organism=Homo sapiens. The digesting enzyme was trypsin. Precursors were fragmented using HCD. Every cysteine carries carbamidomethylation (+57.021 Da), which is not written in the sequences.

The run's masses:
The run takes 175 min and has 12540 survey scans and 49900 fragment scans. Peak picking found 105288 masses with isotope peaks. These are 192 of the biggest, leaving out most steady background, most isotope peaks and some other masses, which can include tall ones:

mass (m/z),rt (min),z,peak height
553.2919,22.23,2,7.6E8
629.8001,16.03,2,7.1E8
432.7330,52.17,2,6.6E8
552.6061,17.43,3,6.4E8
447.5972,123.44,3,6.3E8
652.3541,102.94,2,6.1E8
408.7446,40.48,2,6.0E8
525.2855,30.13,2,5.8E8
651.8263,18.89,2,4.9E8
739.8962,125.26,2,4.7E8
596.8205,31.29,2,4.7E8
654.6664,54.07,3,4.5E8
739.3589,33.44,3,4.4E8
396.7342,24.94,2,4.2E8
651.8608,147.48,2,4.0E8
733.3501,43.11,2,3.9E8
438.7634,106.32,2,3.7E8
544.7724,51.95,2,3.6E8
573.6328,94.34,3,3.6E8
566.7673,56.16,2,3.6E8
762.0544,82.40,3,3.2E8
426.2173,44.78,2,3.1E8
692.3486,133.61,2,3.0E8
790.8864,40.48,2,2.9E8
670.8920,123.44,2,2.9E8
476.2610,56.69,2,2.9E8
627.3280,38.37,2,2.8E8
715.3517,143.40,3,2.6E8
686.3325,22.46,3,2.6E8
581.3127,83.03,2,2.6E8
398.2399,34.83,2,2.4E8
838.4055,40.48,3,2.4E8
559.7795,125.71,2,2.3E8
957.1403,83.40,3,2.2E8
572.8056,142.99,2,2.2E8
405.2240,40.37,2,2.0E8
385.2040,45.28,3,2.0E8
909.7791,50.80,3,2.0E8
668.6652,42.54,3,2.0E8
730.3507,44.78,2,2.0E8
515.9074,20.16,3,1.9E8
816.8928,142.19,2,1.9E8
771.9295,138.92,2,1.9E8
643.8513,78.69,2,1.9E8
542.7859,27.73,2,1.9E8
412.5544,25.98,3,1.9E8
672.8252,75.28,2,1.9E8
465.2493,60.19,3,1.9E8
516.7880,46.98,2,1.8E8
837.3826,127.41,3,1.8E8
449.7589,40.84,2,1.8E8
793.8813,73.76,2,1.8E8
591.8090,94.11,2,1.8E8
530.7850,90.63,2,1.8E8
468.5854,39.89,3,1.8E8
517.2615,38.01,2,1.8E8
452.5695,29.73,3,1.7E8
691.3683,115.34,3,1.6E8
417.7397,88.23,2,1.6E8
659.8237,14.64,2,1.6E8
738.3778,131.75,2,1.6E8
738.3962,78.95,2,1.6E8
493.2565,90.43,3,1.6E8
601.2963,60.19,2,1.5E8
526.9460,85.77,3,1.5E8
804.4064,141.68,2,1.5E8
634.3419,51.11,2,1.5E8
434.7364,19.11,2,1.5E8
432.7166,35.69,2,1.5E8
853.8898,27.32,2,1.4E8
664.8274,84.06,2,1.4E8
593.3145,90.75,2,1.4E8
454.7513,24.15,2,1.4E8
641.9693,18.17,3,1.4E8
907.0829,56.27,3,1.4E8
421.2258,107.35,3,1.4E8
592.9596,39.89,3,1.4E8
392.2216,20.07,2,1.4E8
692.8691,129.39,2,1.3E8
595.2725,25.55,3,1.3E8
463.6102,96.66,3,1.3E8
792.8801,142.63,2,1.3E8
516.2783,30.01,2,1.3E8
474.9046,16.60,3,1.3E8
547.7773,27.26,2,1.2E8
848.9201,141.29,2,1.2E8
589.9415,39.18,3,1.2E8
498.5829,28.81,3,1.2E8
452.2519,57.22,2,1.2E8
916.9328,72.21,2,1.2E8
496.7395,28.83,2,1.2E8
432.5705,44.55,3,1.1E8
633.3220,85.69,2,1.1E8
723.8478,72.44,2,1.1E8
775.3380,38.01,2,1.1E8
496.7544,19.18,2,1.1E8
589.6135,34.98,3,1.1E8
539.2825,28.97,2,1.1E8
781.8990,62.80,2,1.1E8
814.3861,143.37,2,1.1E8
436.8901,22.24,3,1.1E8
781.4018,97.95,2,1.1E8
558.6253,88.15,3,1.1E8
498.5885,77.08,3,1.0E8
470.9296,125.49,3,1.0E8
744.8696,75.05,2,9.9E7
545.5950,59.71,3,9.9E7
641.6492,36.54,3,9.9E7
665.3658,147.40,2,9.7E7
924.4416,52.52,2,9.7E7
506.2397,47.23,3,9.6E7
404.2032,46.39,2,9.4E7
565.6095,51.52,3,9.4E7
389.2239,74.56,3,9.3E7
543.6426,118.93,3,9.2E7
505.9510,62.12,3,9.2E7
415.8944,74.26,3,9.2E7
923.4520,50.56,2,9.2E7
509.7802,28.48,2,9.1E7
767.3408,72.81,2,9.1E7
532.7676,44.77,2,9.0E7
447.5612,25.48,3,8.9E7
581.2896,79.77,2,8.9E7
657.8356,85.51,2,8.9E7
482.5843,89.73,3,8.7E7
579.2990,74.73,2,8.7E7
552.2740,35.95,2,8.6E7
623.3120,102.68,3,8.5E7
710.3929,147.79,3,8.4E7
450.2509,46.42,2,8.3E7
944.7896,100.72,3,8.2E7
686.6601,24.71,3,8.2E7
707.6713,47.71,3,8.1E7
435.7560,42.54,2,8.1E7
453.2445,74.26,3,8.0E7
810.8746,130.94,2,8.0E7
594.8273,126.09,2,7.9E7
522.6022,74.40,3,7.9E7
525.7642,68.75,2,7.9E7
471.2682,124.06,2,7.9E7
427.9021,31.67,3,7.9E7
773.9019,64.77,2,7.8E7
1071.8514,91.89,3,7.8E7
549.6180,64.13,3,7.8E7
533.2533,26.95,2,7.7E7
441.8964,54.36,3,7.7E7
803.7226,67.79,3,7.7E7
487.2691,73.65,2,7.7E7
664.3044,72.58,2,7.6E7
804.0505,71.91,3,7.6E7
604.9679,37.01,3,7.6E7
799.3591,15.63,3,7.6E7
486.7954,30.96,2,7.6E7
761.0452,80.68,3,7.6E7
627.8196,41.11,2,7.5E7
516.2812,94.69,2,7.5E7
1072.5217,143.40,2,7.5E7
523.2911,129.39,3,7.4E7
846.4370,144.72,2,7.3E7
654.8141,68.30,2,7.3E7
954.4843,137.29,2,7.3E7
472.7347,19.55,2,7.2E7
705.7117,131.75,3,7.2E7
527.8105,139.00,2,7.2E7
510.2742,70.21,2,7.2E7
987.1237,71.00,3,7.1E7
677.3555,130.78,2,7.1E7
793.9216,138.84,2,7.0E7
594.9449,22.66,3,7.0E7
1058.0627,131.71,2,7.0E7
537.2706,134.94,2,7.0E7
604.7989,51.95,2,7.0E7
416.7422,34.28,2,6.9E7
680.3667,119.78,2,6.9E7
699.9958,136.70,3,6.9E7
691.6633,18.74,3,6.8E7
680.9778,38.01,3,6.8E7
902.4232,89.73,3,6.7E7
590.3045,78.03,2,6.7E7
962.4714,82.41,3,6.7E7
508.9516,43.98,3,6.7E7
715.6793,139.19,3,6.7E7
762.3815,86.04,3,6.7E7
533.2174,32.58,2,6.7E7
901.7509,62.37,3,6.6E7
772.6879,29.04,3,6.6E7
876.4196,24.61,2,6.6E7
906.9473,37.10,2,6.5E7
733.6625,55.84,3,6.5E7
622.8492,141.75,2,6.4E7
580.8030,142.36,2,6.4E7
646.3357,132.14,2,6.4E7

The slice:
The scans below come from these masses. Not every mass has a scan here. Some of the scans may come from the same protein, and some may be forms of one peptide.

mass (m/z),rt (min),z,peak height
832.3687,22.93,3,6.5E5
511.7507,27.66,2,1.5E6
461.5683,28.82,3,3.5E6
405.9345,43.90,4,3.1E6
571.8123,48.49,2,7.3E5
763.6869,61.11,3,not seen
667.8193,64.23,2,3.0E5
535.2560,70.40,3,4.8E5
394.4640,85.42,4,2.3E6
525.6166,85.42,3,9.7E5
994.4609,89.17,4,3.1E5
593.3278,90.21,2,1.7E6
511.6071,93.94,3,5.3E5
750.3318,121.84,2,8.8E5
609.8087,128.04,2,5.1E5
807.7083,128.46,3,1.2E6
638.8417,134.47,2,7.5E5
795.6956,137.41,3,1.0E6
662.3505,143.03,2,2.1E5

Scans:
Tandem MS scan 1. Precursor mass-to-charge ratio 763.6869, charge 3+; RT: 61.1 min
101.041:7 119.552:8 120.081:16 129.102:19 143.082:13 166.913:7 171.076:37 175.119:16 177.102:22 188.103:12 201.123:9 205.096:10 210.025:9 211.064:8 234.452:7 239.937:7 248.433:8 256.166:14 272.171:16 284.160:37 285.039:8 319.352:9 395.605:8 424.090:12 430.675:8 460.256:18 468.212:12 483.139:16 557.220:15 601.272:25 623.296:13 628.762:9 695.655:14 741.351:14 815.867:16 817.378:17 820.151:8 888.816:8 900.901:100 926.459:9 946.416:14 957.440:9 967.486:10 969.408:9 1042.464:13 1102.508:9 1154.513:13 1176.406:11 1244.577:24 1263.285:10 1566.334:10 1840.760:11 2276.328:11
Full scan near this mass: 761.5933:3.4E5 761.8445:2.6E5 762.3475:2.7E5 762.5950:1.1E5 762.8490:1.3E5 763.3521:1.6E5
Hits: no peptide assigned

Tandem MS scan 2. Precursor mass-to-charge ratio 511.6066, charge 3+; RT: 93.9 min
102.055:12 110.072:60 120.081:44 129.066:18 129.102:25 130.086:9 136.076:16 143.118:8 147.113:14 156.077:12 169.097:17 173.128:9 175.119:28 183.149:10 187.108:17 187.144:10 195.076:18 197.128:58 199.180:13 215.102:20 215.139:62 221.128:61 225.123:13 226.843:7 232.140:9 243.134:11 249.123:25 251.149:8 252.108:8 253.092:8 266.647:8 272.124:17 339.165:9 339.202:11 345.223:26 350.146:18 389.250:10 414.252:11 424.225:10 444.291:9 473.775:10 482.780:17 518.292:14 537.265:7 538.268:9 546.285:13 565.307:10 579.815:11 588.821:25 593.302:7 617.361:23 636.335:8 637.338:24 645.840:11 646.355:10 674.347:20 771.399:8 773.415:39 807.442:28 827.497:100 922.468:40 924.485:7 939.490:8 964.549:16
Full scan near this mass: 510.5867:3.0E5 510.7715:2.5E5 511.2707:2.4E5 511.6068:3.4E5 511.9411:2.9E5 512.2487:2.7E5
Hits:
- EINPDHPIVETLR	0.99
Peaks accounted for:
827.497	y(7)
215.139	a(2)
110.072	immonium H
175.119	y(1)
588.821	y(10)²⁺
617.361	y(5)
350.146	internal PDH
482.780	y(8)²⁺
964.549	y(8)
518.292	y(4)
225.123	b(2)-H2O
102.055	a(1)
414.252	y(7)²⁺
579.815	y(10)-H2O²⁺
243.134	b(2)
645.840	y(11)²⁺
473.775	y(8)-H2O²⁺
389.250	y(3)
339.165	b(3)-H2O

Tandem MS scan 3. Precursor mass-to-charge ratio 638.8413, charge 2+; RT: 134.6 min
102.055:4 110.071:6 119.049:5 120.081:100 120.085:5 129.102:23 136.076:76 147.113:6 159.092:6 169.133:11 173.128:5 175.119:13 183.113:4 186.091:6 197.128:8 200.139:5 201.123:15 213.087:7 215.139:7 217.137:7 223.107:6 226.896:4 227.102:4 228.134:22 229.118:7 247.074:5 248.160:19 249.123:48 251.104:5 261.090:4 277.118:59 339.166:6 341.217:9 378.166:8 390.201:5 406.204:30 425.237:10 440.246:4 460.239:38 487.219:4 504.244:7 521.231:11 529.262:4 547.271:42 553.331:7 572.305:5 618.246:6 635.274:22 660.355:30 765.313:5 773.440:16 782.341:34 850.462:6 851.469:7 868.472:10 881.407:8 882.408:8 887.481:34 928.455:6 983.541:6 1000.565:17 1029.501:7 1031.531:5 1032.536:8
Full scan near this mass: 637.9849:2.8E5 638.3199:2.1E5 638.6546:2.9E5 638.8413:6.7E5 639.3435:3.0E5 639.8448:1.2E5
Hits:
- FEINLISPDTK	0.99
Peaks accounted for:
120.081	immonium F
277.118	b(2)
249.123	a(2)
547.271	y(5)
460.239	y(4)
887.481	y(8)
660.355	y(6)
129.102	y(1)-H2O
228.134	internal IN
248.160	y(2)
1000.565	y(9)
773.440	y(7)
201.123	internal IS
341.217	internal INL
504.244	b(4)
213.087	internal PD
147.113	y(1)
983.541	y(9)-NH3
200.139	internal IN-CO
173.128	internal IS-CO
390.201	b(3)
487.219	b(4)-NH3
102.055	immonium E
529.262	y(5)-H2O
183.113	internal IS-H2O

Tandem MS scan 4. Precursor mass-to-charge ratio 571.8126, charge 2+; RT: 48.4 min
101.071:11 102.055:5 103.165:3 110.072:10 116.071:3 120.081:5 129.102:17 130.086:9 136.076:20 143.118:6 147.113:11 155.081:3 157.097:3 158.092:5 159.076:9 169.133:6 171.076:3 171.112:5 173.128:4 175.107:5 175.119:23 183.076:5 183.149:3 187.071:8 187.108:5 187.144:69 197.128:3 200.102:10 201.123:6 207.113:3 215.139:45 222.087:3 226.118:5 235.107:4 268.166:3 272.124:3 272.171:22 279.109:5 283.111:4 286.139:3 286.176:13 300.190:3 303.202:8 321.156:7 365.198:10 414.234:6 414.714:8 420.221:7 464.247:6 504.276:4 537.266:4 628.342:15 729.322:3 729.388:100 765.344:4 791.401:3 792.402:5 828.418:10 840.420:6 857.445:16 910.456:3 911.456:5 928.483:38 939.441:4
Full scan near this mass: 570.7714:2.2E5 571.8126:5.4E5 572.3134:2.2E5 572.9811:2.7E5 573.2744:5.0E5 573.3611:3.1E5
Hits:
- TLAQPQSLER	0.99
Peaks accounted for:
729.388	y(6)
187.144	a(2)
215.139	b(2)
928.483	y(8)
175.119	y(1)
857.445	y(7)
286.176	b(3)
101.071	immonium Q
200.102	internal AQ
365.198	y(6)²⁺
420.221	y(7)-H2O²⁺
201.123	internal SL
840.420	y(7)-NH3
414.234	b(4)
226.118	internal QP
158.092	y(1)-NH3
102.055	immonium E
911.456	y(8)-NH3
173.128	internal SL-CO
504.276	y(4)
197.128	b(2)-H2O
268.166	b(3)-H2O

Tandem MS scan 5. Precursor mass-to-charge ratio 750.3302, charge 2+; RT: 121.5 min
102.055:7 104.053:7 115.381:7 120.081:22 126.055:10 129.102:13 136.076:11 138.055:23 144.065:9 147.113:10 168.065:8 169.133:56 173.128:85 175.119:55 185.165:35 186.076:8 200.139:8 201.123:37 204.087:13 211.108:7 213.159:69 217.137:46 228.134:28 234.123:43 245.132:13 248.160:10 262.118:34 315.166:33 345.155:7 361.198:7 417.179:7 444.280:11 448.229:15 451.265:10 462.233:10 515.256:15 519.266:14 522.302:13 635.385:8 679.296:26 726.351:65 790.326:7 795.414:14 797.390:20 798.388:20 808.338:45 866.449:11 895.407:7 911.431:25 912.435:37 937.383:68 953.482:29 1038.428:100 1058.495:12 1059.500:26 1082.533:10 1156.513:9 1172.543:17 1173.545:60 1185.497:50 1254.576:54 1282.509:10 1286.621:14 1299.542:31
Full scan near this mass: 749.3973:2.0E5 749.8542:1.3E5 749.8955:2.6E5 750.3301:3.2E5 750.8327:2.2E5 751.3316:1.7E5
Hits:
- SLNFTEECASWR	0.99
Peaks accounted for:
1038.428	y(8)
173.128	a(2)
937.383	y(7)
175.119	y(1)
1185.497	y(9)
808.338	y(6)
201.123	b(2)
315.166	b(3)
1299.542	y(10)
679.296	y(5)
120.081	immonium F
448.229	y(3)
519.266	y(4)
1282.509	y(10)-NH3
462.233	b(4)
361.198	y(2)
790.326	y(6)-H2O
345.155	internal ASW
102.055	immonium E
Probably co-isolated: VLINFNAPNPQDR (2+), giving b(2) 213.159, y(4) 515.256, y(6) 726.351, y(7) 797.390, y(8) 911.431, y(9) 1058.495, y(10) 1172.543

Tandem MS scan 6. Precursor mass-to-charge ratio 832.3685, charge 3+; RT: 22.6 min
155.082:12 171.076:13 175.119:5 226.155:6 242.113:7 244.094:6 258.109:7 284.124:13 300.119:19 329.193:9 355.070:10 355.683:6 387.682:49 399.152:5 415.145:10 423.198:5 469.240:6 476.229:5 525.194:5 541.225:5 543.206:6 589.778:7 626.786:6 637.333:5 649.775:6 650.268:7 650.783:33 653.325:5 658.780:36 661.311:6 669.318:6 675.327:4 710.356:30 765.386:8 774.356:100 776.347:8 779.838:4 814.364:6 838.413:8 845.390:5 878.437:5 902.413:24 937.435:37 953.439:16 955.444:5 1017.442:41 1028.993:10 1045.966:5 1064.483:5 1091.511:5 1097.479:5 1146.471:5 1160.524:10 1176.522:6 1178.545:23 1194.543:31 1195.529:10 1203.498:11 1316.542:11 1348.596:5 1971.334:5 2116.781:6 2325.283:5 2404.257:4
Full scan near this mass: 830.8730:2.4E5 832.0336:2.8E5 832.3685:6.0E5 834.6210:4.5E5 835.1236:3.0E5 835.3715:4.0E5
Hits: no peptide assigned

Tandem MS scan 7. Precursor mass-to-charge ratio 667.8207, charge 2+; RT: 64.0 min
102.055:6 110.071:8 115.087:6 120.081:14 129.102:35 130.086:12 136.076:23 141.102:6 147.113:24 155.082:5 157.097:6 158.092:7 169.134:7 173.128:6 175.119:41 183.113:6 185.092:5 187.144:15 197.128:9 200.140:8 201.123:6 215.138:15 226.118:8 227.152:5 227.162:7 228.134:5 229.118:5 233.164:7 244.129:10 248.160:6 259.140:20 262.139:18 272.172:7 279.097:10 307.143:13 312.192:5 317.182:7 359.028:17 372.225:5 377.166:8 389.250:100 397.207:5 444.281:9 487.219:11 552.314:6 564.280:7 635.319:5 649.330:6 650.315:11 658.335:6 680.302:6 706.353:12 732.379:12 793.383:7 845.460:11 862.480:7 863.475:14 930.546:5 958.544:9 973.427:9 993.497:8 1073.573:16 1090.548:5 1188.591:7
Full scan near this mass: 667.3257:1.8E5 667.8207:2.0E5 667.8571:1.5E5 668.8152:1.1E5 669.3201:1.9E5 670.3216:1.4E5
Hits:
- GDAPSSLAASGICK isolated at M+1	0.90
Peaks accounted for:
129.102	y(1)-H2O
147.113	y(1)
307.143	y(2)
706.353	y(7)
130.086	y(1)-NH3
993.497	y(10)
564.280	y(5)
635.319	y(6)
1090.548	y(11)

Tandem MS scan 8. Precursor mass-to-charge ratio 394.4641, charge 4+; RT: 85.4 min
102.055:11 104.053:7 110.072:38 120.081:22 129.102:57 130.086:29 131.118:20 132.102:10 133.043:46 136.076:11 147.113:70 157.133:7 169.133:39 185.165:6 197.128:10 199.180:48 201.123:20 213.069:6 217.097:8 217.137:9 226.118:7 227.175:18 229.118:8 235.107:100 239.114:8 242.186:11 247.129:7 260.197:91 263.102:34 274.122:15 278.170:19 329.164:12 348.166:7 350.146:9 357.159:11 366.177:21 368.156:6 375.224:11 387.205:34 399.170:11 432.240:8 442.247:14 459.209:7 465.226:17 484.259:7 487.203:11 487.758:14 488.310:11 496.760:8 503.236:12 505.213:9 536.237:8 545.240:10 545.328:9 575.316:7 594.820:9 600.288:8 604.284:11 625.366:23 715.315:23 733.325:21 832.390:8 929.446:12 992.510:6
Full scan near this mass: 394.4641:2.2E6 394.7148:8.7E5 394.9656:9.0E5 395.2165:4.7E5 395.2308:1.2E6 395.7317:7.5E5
Hits:
- LLCPVETHHIDIK	0.99
Peaks accounted for:
260.197	y(2)
147.113	y(1)
129.102	y(1)-H2O
199.180	a(2)
133.043	immonium C(cam)
110.072	immonium H
387.205	b(3)
130.086	y(1)-NH3
625.366	y(5)
366.177	internal HID
227.175	b(2)
487.758	y(8)-H2O²⁺
503.236	internal HHID
375.224	y(3)
242.186	y(2)-H2O
488.310	y(4)
102.055	immonium E
357.159	internal CPV
505.213	internal ETHH
594.820	y(10)²⁺
350.146	internal ETH-H2O
496.760	y(8)²⁺
432.240	y(7)²⁺
484.259	b(4)
992.510	y(8)
368.156	internal ETH

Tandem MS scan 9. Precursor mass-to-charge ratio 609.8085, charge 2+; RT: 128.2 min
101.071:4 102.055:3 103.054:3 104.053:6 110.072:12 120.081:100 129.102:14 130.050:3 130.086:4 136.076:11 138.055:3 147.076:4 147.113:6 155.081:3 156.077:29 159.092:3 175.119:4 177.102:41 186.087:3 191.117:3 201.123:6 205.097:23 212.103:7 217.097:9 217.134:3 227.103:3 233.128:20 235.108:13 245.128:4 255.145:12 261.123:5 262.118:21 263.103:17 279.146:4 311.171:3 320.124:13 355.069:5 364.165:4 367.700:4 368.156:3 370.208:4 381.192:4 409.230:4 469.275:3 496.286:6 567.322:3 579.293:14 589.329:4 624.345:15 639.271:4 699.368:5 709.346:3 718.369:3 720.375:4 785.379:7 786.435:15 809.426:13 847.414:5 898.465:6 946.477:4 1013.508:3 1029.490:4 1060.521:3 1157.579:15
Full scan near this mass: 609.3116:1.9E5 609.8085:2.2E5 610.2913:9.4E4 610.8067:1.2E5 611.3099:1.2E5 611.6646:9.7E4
Hits: no confident match

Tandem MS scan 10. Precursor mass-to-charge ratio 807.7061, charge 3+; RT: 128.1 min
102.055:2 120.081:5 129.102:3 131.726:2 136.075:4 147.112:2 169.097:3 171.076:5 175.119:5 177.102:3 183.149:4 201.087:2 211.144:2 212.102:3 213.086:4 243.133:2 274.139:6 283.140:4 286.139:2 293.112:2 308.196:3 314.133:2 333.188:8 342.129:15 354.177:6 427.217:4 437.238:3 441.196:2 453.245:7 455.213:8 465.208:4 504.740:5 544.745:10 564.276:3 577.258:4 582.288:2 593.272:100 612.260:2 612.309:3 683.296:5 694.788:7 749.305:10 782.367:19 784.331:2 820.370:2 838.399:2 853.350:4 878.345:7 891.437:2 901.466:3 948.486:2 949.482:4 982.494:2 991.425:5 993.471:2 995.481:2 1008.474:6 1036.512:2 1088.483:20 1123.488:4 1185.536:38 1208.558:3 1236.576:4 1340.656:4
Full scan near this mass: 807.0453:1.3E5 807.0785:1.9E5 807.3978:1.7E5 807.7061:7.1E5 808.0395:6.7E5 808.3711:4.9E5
Hits:
- AEEPNAAVPDEIPPLEGDEDASR	0.99
Peaks accounted for:
593.272	y(11)²⁺
1185.536	y(11)
1088.483	y(10)
782.367	b(8)
342.129	internal PDE
544.745	y(10)²⁺
749.305	y(7)
333.188	y(3)
455.213	internal PDEI
878.345	y(8)
453.245	internal PNAAV
354.177	internal PNAA
991.425	y(9)
683.296	b(7)
175.119	y(1)
1123.488	b(11)
213.086	internal PD
283.140	internal PNA
1236.576	b(12)
183.149	internal IP-CO
577.258	y(5)
437.238	internal EIPP
212.102	internal PN
308.196	internal IPP
211.144	internal IP
612.260	b(6)
441.196	internal VPDE
243.133	internal EI
201.087	b(2)
820.370	y(15)²⁺
102.055	immonium E

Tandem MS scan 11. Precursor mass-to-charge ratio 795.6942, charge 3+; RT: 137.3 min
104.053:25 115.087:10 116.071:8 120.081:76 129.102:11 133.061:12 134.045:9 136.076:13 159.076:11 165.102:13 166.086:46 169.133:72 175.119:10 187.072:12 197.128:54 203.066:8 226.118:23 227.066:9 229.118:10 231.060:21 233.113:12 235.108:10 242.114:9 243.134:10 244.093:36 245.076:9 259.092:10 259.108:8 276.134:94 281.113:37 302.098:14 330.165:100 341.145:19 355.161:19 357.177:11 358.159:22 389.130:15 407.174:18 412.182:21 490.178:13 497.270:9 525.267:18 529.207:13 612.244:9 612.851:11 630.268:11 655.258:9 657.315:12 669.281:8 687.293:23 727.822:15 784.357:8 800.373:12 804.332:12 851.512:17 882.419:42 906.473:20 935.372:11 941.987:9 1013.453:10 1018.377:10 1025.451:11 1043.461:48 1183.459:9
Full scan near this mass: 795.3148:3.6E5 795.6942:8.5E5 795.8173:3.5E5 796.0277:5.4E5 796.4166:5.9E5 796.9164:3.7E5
Hits: not identified

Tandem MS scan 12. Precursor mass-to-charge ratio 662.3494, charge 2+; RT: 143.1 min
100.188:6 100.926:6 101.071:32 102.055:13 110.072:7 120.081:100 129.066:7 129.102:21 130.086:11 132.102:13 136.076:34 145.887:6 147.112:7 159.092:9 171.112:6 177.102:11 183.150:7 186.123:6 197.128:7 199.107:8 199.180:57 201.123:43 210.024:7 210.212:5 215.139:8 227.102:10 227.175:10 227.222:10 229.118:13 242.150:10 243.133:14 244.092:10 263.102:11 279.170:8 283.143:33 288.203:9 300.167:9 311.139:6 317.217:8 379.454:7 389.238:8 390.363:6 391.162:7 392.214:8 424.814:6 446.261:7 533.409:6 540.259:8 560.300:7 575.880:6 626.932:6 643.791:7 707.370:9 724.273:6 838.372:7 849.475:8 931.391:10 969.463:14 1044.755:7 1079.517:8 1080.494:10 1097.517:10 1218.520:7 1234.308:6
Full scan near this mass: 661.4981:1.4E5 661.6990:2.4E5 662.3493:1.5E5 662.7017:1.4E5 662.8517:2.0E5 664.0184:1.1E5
Hits:
- LLQDFFNGKEL	0.99
Peaks accounted for:
120.081	immonium F
199.180	a(2)
101.071	immonium Q
243.133	y(2)-H2O
969.463	y(8)
132.102	y(1)
102.055	immonium E
227.175	b(2)
1080.494	y(9)-NH3
1097.517	y(9)
707.370	y(6)
300.167	internal NGK
540.259	y(9)-H2O²⁺
389.238	y(3)
1079.517	y(9)-H2O
560.300	y(5)
391.162	internal QDF
446.261	y(4)

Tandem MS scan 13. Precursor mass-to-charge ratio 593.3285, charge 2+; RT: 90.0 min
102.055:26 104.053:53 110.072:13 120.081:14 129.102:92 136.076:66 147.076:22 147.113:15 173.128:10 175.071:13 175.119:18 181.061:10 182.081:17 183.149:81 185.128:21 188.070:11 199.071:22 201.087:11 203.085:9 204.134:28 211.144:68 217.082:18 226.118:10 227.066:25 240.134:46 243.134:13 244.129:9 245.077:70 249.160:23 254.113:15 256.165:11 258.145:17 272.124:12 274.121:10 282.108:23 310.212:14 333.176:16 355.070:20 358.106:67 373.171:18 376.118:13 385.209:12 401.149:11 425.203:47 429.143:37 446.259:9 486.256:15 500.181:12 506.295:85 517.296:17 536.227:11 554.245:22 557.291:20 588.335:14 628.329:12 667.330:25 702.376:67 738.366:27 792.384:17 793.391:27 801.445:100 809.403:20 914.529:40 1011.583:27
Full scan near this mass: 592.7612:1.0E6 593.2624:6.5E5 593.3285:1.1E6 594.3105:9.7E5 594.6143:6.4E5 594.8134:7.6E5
Hits:
- SSPLVNAALEGK	0.99
Peaks accounted for:
801.445	y(8)
129.102	y(1)-H2O
506.295	y(10)²⁺
702.376	y(7)
914.529	y(9)
204.134	y(2)
1011.583	y(10)
102.055	immonium E
147.076	a(2)
517.296	y(5)
333.176	y(3)
147.113	y(1)
254.113	b(3)-H2O
588.335	y(6)
310.212	internal PLV
175.071	b(2)
385.209	b(4)
272.124	b(3)
256.165	internal AAL
446.259	y(4)
244.129	a(3)

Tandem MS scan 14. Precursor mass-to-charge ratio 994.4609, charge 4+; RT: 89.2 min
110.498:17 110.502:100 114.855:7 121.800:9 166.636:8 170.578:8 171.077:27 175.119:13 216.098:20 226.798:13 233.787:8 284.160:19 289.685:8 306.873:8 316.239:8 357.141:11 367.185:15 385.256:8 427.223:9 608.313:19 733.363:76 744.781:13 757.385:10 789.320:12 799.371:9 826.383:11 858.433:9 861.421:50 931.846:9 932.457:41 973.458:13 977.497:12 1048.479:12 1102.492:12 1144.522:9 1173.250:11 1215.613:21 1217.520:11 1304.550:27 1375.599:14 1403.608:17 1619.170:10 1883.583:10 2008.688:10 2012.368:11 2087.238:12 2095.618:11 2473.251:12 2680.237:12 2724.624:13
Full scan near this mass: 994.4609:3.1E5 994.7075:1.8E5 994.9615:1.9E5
Hits: not identified

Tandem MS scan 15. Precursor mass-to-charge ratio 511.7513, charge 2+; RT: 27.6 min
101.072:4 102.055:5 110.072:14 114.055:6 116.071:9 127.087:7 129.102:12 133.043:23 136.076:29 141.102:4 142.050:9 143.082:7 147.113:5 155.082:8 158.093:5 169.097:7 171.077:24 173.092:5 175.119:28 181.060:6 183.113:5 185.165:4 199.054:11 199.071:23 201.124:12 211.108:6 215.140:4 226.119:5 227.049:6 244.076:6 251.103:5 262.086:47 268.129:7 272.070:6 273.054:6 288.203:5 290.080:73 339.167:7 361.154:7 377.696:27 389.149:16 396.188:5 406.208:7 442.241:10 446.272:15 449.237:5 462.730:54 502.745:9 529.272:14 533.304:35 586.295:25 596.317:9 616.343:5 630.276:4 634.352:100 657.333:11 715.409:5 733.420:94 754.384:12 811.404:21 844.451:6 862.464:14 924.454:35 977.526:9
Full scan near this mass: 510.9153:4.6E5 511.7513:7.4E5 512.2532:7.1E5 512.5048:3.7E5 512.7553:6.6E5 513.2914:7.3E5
Hits:
- CEVTSGTLR	0.99
Peaks accounted for:
634.352	y(6)
733.420	y(7)
290.080	b(2)
262.086	a(2)
533.304	y(5)
175.119	y(1)
133.043	a(1)
389.149	b(3)
446.272	y(4)
862.464	y(8)
201.124	internal VT
502.745	precursor-H2O²⁺
361.154	a(3)
272.070	b(2)-H2O
844.451	y(8)-H2O
288.203	y(2)
183.113	internal VT-H2O
102.055	immonium E
158.093	y(1)-NH3
715.409	y(7)-H2O
616.343	y(6)-H2O
215.140	internal TL

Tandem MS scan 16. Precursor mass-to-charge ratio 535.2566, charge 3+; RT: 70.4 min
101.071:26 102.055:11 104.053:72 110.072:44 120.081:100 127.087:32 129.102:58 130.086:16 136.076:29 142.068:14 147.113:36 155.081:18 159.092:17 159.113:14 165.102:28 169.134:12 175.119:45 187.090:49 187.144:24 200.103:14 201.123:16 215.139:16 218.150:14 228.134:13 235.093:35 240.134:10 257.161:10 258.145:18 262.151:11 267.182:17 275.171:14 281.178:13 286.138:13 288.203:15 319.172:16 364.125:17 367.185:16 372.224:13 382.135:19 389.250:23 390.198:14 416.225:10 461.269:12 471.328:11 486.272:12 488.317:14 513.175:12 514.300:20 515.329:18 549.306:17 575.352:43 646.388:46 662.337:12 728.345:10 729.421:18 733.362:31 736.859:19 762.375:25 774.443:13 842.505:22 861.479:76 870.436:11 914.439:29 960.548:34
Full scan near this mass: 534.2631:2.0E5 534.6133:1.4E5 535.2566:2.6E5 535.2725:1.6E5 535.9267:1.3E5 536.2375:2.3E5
Hits:
- MMEN[Deamidated]HVSQASVTIR	0.95
Peaks accounted for:
861.479	y(8)
104.053	immonium M
646.388	y(6)
175.119	y(1)
110.072	immonium H
575.352	y(5)
235.093	a(2)
960.548	y(9)
101.071	immonium Q
389.250	y(3)
736.859	y(13)²⁺
382.135	internal EN[Deamidated]H
258.145	internal ASV
549.306	y(10)²⁺
364.125	internal EN[Deamidated]H-H2O
288.203	y(2)
488.317	y(4)
774.443	y(7)
372.224	y(3)-NH3
662.337	y(12)-H2O²⁺
513.175	internal MEN[Deamidated]H
102.055	immonium E
728.345	y(13)-NH3²⁺
240.134	internal ASV-H2O

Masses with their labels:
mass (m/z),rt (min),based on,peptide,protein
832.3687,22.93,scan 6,unassigned,-
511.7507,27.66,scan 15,CEVTSGTLR,VWA8
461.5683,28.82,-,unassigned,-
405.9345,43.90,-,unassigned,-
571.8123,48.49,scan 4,TLAQPQSLER,UBXN6
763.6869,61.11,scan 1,unassigned,-
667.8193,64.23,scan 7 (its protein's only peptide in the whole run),GDAPSSLAASGICK isolated at M+1,GARNL3 (rests on one peptide)
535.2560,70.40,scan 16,MMEN[Deamidated]HVSQASVTIR,VWA8
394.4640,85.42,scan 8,LLCPVETHHIDIK,VWA8
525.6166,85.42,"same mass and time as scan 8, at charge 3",LLCPVETHHIDIK,VWA8
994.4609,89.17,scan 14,unassigned,-
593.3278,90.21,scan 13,SSPLVNAALEGK,VWA8
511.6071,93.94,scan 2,EINPDHPIVETLR,HSP90AB1
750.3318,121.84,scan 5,SLNFTEECASWR,VWA8
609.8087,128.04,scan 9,unassigned,-
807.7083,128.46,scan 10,AEEPNAAVPDEIPPLEGDEDASR,HSP90AB1
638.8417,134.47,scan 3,FEINLISPDTK,TBC1D4
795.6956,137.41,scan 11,unassigned,-
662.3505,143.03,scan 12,LLQDFFNGKEL,HSPA2 (or a close relative)

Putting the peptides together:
- Scans 2 and 10: 2 peptides of Heat shock protein HSP 90-beta (HSP90AB1, P08238). These scans cover residues 627-639 and 697-719 of its 724 residues.
- Scans 5, 8, 13, 15 and 16: 5 peptides of von Willebrand factor A domain-containing protein 8 (VWA8, A3KMH1). These scans cover residues 382-395, 498-509, 724-732, 1063-1075 and 1094-1105 of its 1905 residues.